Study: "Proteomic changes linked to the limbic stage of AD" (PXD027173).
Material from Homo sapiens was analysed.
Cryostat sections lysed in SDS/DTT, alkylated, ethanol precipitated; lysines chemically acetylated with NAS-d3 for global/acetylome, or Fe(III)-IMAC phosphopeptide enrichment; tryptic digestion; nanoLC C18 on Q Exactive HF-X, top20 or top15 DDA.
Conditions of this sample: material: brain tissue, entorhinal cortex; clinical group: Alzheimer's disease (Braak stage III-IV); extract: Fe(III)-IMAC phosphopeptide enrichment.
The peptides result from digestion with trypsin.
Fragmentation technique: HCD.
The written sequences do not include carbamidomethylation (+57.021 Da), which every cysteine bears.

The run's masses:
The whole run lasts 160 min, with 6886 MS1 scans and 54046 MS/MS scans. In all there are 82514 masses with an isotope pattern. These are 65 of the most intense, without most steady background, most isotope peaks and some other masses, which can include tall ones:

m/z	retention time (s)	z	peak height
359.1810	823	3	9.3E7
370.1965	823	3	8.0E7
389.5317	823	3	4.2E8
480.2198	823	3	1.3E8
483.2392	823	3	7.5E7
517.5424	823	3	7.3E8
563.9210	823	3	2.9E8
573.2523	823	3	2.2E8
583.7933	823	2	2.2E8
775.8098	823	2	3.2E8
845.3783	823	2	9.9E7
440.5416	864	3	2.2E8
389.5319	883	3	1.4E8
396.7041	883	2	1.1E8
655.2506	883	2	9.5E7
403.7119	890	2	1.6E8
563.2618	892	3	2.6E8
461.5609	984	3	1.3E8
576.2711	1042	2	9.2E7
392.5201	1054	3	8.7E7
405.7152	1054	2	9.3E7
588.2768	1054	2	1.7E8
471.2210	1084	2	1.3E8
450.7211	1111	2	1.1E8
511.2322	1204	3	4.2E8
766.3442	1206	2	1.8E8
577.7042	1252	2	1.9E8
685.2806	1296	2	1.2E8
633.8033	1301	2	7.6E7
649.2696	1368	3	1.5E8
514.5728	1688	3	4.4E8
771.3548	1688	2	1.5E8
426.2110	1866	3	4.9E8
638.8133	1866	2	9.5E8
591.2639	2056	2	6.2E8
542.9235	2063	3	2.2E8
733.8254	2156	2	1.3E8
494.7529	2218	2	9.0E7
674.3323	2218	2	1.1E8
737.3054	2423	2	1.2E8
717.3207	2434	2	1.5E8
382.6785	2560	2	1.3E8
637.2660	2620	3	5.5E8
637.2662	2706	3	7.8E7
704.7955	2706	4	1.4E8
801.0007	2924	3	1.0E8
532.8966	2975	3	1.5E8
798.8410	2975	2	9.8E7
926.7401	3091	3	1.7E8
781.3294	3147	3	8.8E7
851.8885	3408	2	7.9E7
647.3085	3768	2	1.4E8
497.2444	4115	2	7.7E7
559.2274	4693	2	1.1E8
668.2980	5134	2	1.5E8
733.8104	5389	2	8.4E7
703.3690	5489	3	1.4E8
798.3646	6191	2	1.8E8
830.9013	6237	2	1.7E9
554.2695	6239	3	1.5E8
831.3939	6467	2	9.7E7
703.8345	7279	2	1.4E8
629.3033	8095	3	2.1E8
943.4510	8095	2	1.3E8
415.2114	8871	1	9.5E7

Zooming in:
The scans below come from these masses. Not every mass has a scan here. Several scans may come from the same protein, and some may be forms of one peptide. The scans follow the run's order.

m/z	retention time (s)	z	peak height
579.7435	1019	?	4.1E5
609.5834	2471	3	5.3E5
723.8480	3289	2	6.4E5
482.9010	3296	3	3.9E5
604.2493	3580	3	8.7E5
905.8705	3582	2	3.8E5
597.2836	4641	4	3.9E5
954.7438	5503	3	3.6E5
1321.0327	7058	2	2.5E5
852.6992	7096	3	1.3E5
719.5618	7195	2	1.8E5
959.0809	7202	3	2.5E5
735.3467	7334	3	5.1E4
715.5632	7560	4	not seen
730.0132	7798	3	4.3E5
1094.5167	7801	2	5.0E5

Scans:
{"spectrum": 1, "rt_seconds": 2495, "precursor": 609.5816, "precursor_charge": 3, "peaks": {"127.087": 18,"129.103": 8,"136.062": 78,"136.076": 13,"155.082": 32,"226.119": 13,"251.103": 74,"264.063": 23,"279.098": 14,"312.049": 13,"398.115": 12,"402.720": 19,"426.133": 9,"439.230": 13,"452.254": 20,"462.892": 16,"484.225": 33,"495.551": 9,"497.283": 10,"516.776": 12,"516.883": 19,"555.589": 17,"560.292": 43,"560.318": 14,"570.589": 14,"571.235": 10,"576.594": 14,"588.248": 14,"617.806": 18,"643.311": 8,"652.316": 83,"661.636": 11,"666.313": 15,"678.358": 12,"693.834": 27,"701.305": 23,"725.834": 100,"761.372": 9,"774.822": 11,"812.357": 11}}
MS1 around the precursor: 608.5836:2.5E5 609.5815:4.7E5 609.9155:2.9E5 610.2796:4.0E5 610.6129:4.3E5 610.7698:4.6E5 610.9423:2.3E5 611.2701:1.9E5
Identified fragments: y7^2+ at 402.720, y8^2+ at 452.254, y9^2+ at 516.776, y10^2+ at 560.292, y11^2+ at 617.806, y12^2+ at 701.305, y13^2+ at 774.822, y13^3+ at 516.883, y14^3+ at 571.235, b2 at 279.098, b3 at 426.133, y12-H3PO4^2+ at 652.316, y13-H3PO4^2+ at 725.834, a2 at 251.103, prec-CH4SO^3+ at 588.248, immonium Y at 136.076
Leading candidate: DYM[+15.9949]S[+79.9663]DSEVSSTRPTR
Confidence in the match: 99%
Source protein: Protein piccolo (PCLO, Q9Y6V0)

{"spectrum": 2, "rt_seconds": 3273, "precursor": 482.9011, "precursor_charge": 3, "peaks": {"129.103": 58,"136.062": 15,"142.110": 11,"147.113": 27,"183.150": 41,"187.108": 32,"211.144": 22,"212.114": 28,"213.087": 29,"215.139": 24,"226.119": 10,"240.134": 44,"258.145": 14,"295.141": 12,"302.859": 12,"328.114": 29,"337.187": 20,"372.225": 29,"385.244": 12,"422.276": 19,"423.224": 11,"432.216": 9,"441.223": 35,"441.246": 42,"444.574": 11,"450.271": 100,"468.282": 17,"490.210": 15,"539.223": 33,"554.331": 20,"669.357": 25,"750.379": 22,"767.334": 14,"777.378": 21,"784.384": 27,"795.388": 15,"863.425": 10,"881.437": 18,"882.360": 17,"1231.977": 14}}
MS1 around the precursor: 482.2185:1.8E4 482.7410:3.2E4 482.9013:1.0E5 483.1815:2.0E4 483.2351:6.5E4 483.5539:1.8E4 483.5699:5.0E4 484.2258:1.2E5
Identified fragments: y1 at 147.113, y3 at 372.225, y4 at 539.223, y6 at 767.334, y7 at 882.360, y8^2+ at 490.210, b2 at 258.145, b4 at 468.282, b7 at 795.388, y1-H2O at 129.103, y4-H3PO4 at 441.246, y5-H3PO4 at 554.331, y6-H3PO4 at 669.357, y7-H3PO4 at 784.384, y8-H3PO4 at 881.437, y8-H3PO4^2+ at 441.223, b2-H2O at 240.134, b3-H2O at 337.187, b4-H2O at 450.271, b7-H2O at 777.378, int(PL-CO) at 183.150, int(PL) at 211.144, int(PD) at 213.087, int(PQ) at 226.119, int(PDD) at 328.114, int(PLPD) at 423.224
Leading candidate: EKPLPDDIS[+79.9663]PQK
Confidence in the match: 99%
Source protein: Protein piccolo (PCLO, Q9Y6V0)

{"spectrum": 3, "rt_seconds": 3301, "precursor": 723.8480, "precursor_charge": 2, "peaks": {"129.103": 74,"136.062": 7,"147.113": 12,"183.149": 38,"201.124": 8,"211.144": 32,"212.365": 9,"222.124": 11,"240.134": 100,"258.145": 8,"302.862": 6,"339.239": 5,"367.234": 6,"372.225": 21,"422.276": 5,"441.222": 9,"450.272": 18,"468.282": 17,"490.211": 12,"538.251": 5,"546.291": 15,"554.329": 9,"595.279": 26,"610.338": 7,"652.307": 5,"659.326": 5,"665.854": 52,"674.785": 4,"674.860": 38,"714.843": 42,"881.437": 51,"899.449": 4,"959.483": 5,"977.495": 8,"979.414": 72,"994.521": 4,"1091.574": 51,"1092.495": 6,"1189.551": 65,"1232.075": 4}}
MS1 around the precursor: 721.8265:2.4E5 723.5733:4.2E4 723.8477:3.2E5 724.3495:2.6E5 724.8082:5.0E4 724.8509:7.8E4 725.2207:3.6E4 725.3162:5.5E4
Same neutral mass as scan 2, at another charge and at about the same time. The peaks in common include scan 2's b2, b4, y1, y3 and y8^2+.
Identified fragments: y1 at 147.113, y3 at 372.225, y5 at 652.307, y8 at 979.414, y8^2+ at 490.211, y9 at 1092.495, y10 at 1189.551, y10^2+ at 595.279, y11^2+ at 659.326, b2 at 258.145, b4 at 468.282, y1-H2O at 129.103, y5-H3PO4 at 554.329, y8-H3PO4 at 881.437, y8-H3PO4^2+ at 441.222, y9-H3PO4 at 994.521, y10-H3PO4 at 1091.574, y10-H3PO4^2+ at 546.291, y11-H3PO4^2+ at 610.338, b2-H2O at 240.134, b4-H2O at 450.272, b9-H3PO4 at 977.495, prec-H3PO4^2+ at 674.860, prec-H2O^2+ at 714.843, int(PL-CO) at 183.149, int(PL) at 211.144, int(KPL) at 339.239, int(PLPDD) at 538.251
Leading candidate: EKPLPDDIS[+79.9663]PQK
Confidence in the match: 99%
Source protein: Protein piccolo (PCLO, Q9Y6V0)

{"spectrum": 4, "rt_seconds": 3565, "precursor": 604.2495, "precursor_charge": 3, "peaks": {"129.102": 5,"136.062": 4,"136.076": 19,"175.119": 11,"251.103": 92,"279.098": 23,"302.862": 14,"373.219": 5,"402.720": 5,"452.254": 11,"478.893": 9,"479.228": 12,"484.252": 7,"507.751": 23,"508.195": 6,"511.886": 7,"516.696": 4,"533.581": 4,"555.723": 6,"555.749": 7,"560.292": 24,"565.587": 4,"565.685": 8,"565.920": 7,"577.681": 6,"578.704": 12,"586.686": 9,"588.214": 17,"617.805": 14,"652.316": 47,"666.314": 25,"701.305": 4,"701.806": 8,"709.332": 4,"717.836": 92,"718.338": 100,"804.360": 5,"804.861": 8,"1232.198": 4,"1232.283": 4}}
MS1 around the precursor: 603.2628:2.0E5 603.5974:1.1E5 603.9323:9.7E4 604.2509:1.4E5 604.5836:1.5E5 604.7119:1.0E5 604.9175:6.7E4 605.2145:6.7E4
Against scan 1, the neutral mass is about 16.00 Da lighter. Recurring here: scan 1's b2, y7^2+, y8^2+, y10^2+, y11^2+ and y12^2+.
Identified fragments: y1 at 175.119, y3 at 373.219, y7^2+ at 402.720, y8^2+ at 452.254, y10^2+ at 560.292, y11^2+ at 617.805, y12^2+ at 701.305, b2 at 279.098, y12-H3PO4^2+ at 652.316, y13-H3PO4^2+ at 717.836, a2 at 251.103, immonium Y at 136.076, y13-H3PO4^2+ 13C at 718.338
Leading candidate: DYMS[+79.9663]DSEVSSTRPTR
Confidence in the match: 99%
Source protein: Protein piccolo (PCLO, Q9Y6V0)

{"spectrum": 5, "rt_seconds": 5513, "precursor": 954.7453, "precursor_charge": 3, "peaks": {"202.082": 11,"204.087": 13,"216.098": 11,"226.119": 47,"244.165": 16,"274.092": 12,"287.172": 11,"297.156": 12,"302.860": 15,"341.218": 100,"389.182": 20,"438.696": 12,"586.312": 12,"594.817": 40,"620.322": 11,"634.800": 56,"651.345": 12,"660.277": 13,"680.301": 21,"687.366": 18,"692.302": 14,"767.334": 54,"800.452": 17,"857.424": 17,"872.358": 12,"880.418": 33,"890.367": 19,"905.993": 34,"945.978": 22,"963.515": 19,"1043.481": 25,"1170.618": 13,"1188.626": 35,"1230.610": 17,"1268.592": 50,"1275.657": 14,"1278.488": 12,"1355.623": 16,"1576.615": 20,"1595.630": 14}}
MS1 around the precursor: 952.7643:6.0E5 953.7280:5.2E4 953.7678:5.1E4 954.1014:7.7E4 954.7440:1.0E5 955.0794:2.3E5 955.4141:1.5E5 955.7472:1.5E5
Identified fragments: y2 at 244.165, y3 at 341.218, y6 at 680.301, y7 at 767.334, y8 at 880.418, y9 at 1043.481, y11 at 1268.592, y11^2+ at 634.800, y12 at 1355.623, b3 at 202.082, b7 at 660.277, b9 at 890.367, b13 at 1278.488, y11-H3PO4 at 1170.618, b4-H2O at 297.156, b9-H2O at 872.358, b16-H2O at 1576.615, int(QS) at 216.098, int(PQ) at 226.119, int(PQY) at 389.182
Leading candidate: GGSLGCQTEADSDTQSPQYLSATS[+79.9663]PPK
Confidence in the match: 80%
Lower-ranked matches: GGSLGCQTEADSDTQSPQYLSAT[+79.9663]SPPK (5%)
Localization is not certain.
Source protein: Protein piccolo (PCLO, Q9Y6V0)

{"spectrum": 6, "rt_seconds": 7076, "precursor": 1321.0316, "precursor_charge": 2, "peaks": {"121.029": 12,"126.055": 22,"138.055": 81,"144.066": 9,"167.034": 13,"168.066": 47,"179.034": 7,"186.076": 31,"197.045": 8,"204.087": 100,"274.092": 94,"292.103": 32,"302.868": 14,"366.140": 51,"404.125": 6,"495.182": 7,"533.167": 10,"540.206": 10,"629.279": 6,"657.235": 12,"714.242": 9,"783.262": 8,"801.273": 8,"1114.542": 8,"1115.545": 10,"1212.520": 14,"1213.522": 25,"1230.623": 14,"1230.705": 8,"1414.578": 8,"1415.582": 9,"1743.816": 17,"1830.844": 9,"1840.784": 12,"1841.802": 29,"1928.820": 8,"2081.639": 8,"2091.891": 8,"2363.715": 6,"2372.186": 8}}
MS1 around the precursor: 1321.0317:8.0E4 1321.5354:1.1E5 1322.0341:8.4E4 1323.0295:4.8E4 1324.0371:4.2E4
Identified fragments: y4 at 540.206, y10 at 1212.520, y12 at 1414.578, y16 at 1840.784, b6 at 714.242, b7 at 801.273, y10-H3PO4 at 1114.542, b4-H2O at 404.125, b5-H2O at 533.167, b7-H2O at 783.262, y10-H3PO4 13C at 1115.545, y12 13C at 1415.582
Leading candidate: SSCSEYSPSIESDPEGFEIS[+79.9663]PEK
Confidence in the match: 60%
Lower-ranked matches: other (40%)
Source protein: Protein piccolo (PCLO, Q9Y6V0), if the peptide is right

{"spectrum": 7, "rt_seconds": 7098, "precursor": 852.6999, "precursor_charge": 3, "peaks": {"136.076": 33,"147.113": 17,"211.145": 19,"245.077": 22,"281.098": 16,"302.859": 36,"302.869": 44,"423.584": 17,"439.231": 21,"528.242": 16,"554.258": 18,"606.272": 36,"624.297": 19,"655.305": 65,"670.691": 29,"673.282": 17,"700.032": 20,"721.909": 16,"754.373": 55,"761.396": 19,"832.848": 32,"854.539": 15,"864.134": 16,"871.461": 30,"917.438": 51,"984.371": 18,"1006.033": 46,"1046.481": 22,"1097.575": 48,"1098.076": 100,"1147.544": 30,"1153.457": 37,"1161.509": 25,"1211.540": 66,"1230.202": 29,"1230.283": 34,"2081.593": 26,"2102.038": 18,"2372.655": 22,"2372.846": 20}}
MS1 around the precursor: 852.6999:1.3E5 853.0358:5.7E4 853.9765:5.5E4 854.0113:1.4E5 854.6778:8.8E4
Identified fragments: y3 at 439.231, y4 at 554.258, y5 at 655.305, y6 at 754.373, y7 at 917.438, y8 at 1046.481, y9 at 1161.509, b9 at 1153.457, b9-H3PO4^2+ at 528.242, immonium Y at 136.076
Leading candidate: ITQHFS[+79.9663]TEEIEDEYVTDYTR
Confidence in the match: 55%
Lower-ranked matches: IT[+79.9663]QHFSTEEIEDEYVTDYTR (20%); ITQHFST[+79.9663]EEIEDEYVTDYTR (15%)
Localization is not certain.
Source protein: Protein piccolo (PCLO, Q9Y6V0)

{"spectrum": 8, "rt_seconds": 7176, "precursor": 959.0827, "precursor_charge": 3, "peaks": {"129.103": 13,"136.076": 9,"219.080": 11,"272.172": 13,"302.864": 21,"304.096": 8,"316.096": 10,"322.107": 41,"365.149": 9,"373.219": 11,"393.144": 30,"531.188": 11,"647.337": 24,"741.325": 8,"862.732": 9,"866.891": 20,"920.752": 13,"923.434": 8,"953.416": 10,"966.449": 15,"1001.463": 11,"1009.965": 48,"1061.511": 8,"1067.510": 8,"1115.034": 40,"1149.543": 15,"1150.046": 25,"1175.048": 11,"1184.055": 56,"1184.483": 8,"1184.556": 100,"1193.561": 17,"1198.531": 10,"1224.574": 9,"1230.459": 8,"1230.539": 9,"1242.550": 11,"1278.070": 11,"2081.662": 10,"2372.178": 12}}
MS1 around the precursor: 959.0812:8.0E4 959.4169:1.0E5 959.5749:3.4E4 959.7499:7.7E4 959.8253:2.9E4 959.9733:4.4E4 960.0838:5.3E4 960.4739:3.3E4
Identified fragments: y2 at 272.172, y3 at 373.219, y5 at 647.337, y9 at 1061.511, y10 at 1224.574, y17^2+ at 966.449, y18^2+ at 1009.965, y20^2+ at 1115.034, y21^2+ at 1198.531, b3 at 322.107, b4 at 393.144, y21-H3PO4^2+ at 1149.543, b3-H2O at 304.096, a4 at 365.149, int(M[+15.9949]A) at 219.080, immonium Y at 136.076, y21-H3PO4^2+ 13C at 1150.046
Leading candidate: SSM[+15.9949]ASS[+79.9663]PISSISADSFYADIDHHTPR
Confidence in the match: 90%
Source protein: Protein piccolo (PCLO, Q9Y6V0)

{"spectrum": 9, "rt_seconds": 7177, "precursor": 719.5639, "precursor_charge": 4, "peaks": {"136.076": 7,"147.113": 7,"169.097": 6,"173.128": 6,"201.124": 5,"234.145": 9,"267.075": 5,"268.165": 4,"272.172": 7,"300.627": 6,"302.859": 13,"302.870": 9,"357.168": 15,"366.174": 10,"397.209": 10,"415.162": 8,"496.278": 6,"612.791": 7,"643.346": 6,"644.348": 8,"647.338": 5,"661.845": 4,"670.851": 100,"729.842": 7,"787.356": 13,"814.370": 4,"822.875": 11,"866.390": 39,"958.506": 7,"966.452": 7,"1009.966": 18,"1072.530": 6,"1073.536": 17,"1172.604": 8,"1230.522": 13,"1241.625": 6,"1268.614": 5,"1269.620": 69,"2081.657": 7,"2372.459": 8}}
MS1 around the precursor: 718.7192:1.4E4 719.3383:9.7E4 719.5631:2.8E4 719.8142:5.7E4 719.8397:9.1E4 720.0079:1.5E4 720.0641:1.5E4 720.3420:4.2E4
Identified fragments: y2 at 272.172, y5 at 647.338, y10^2+ at 612.791, y12^2+ at 729.842, y13^2+ at 787.356, y14^2+ at 822.875, y15^2+ at 866.390, y17^2+ at 966.452, y18^2+ at 1009.966, immonium Y at 136.076
Leading candidate: SSM[+15.9949]ASS[+79.9663]PISSISADSFYADIDHHTPR
Confidence in the match: 40%
Lower-ranked matches: S[+79.9663]SM[+15.9949]ASSPISSISADSFYADIDHHTPR (15%); SS[+79.9663]M[+15.9949]ASSPISSISADSFYADIDHHTPR (15%); SSM[+15.9949]AS[+79.9663]SPISSISADSFYADIDHHTPR (15%)
Localization is not certain.
Source protein: Protein piccolo (PCLO, Q9Y6V0)

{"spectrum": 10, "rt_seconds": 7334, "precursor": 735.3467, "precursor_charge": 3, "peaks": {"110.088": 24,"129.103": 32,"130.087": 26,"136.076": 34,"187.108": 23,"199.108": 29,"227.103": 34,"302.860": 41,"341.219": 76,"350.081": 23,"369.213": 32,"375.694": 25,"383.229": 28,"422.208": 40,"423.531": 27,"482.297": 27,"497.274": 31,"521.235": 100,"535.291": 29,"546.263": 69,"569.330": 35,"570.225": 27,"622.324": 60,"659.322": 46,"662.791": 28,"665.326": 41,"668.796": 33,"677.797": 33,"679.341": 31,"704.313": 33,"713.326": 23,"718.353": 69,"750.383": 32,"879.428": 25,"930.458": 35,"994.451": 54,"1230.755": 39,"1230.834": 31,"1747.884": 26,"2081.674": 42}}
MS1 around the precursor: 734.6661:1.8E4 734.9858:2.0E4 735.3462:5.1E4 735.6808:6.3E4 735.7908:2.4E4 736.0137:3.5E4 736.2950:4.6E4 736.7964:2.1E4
Identified fragments: y3 at 422.208, y4 at 535.291, y5 at 622.324, y6 at 750.383, y6^2+ at 375.694, y7 at 879.428, y8 at 994.451, b4 at 383.229, b5 at 482.297, b6 at 569.330, y1-H2O at 129.103, y1-NH3 at 130.087, y8-CH4SO at 930.458, int(PTAV) at 369.213, immonium Y at 136.076
Leading candidate: LPTAVSLYS[+79.9663]PTDEQSIM[+15.9949]QK
Confidence in the match: 80%
Lower-ranked matches: LPTAVSLY[+79.9663]SPTDEQSIM[+15.9949]QK (10%)
Localization is not certain.
Source protein: Protein piccolo (PCLO, Q9Y6V0)

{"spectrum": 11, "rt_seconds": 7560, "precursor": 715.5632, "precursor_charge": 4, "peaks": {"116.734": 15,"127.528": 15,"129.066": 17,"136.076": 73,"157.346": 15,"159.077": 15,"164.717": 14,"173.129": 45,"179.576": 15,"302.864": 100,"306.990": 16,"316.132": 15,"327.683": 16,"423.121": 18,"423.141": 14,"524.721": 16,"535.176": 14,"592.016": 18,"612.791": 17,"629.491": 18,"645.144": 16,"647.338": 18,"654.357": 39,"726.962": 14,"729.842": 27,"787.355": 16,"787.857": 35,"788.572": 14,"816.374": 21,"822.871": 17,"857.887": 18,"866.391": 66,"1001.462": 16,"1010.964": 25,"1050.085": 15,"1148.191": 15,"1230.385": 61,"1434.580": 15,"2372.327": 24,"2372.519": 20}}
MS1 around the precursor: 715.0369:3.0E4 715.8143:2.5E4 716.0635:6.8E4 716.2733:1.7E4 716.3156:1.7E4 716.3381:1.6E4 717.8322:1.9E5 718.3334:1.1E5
Identified fragments: y5 at 647.338, y10^2+ at 612.791, y12^2+ at 729.842, y13^2+ at 787.355, y14^2+ at 822.871, y15^2+ at 866.391, immonium Y at 136.076
Leading candidate: SSMASS[+79.9663]PISSISADSFYADIDHHTPR
Confidence in the match: 20%
Lower-ranked matches: S[+79.9663]SMASSPISSISADSFYADIDHHTPR (15%); SS[+79.9663]MASSPISSISADSFYADIDHHTPR (10%); SSMAS[+79.9663]SPISSISADSFYADIDHHTPR (10%); other (45%)
Localization is not certain.
Source protein: Protein piccolo (PCLO, Q9Y6V0), if the peptide is right

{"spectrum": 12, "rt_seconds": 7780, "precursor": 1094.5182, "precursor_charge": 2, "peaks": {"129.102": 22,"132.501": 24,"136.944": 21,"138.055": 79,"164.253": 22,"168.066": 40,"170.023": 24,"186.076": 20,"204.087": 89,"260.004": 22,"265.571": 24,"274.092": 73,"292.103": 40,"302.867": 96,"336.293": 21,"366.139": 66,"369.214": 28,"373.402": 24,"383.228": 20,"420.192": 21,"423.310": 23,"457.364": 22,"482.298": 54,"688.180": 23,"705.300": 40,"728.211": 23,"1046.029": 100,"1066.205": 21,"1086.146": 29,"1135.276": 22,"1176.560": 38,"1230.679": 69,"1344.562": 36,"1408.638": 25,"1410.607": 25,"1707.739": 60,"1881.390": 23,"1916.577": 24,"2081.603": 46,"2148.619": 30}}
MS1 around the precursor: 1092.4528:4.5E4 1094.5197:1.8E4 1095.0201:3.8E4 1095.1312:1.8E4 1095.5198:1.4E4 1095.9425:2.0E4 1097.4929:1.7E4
Identified fragments: y10 at 1176.560, b4 at 383.228, b5 at 482.298, y1-H2O at 129.102, y12-H3PO4 at 1408.638
Leading candidate: LPTAVSLYS[+79.9663]PTDEQSIMQK
Confidence in the match: 50%
Lower-ranked matches: LPTAVS[+79.9663]LYSPTDEQSIMQK (5%); other (45%)
Localization is not certain.
Source protein: Protein piccolo (PCLO, Q9Y6V0), if the peptide is right

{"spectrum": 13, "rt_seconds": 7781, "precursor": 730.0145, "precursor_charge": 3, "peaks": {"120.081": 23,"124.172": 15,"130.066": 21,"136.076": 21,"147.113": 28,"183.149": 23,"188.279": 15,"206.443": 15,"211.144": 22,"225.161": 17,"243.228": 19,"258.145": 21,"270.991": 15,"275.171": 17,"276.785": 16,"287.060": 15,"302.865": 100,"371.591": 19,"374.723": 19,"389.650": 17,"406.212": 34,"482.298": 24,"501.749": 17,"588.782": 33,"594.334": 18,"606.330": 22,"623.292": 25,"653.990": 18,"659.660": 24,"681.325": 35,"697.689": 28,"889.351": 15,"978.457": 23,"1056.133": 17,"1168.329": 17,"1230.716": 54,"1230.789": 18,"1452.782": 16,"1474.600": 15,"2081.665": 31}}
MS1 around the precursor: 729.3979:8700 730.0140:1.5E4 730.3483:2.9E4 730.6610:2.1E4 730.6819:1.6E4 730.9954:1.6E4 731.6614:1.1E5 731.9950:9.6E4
Identified fragments: y1 at 147.113, y2 at 275.171, y3 at 406.212, y5 at 606.330, y8 at 978.457, y10^2+ at 588.782, b2 at 211.144, b5 at 482.298, y2-NH3 at 258.145, y11-H3PO4^2+ at 623.292, a2 at 183.149, immonium Y at 136.076
Leading candidate: LPTAVSLYS[+79.9663]PTDEQSIMQK
Confidence in the match: 95%
Source protein: Protein piccolo (PCLO, Q9Y6V0)

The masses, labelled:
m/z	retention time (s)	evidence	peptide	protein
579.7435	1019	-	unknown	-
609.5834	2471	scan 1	DYM[+15.9949]S[+79.9663]DSEVSSTRPTR	PCLO
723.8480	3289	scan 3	EKPLPDDIS[+79.9663]PQK	PCLO
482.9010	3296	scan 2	EKPLPDDIS[+79.9663]PQK	PCLO
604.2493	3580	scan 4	DYMS[+79.9663]DSEVSSTRPTR	PCLO
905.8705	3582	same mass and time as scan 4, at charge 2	DYMS[+79.9663]DSEVSSTRPTR	PCLO
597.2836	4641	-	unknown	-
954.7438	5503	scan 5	GGSLGCQTEADSDTQSPQYLSATS[+79.9663]PPK (site uncertain)	PCLO
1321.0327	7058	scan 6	SSCSEYSPSIESDPEGFEIS[+79.9663]PEK (uncertain)	PCLO, if the peptide is right
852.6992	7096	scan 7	ITQHFS[+79.9663]TEEIEDEYVTDYTR (site uncertain)	PCLO
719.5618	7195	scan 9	SSM[+15.9949]ASS[+79.9663]PISSISADSFYADIDHHTPR (site uncertain)	PCLO
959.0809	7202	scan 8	SSM[+15.9949]ASS[+79.9663]PISSISADSFYADIDHHTPR	PCLO
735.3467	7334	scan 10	LPTAVSLYS[+79.9663]PTDEQSIM[+15.9949]QK (site uncertain)	PCLO
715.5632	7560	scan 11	SSMASS[+79.9663]PISSISADSFYADIDHHTPR (only a guess)	PCLO, if the peptide is right
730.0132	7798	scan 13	LPTAVSLYS[+79.9663]PTDEQSIMQK	PCLO
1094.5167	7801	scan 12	LPTAVSLYS[+79.9663]PTDEQSIMQK (uncertain)	PCLO, if the peptide is right

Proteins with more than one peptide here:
- Scans 1, 2, 3, 4, 5, 7, 8, 9, 10 and 13: 6 peptides of Protein piccolo (PCLO, Q9Y6V0). These scans cover residues 1886-1904, 2132-2151, 3562-3588, 3644-3655, 3832-3846 and 4019-4044 of its 5142 residues. Scans 6, 11 and 12 may belong here too.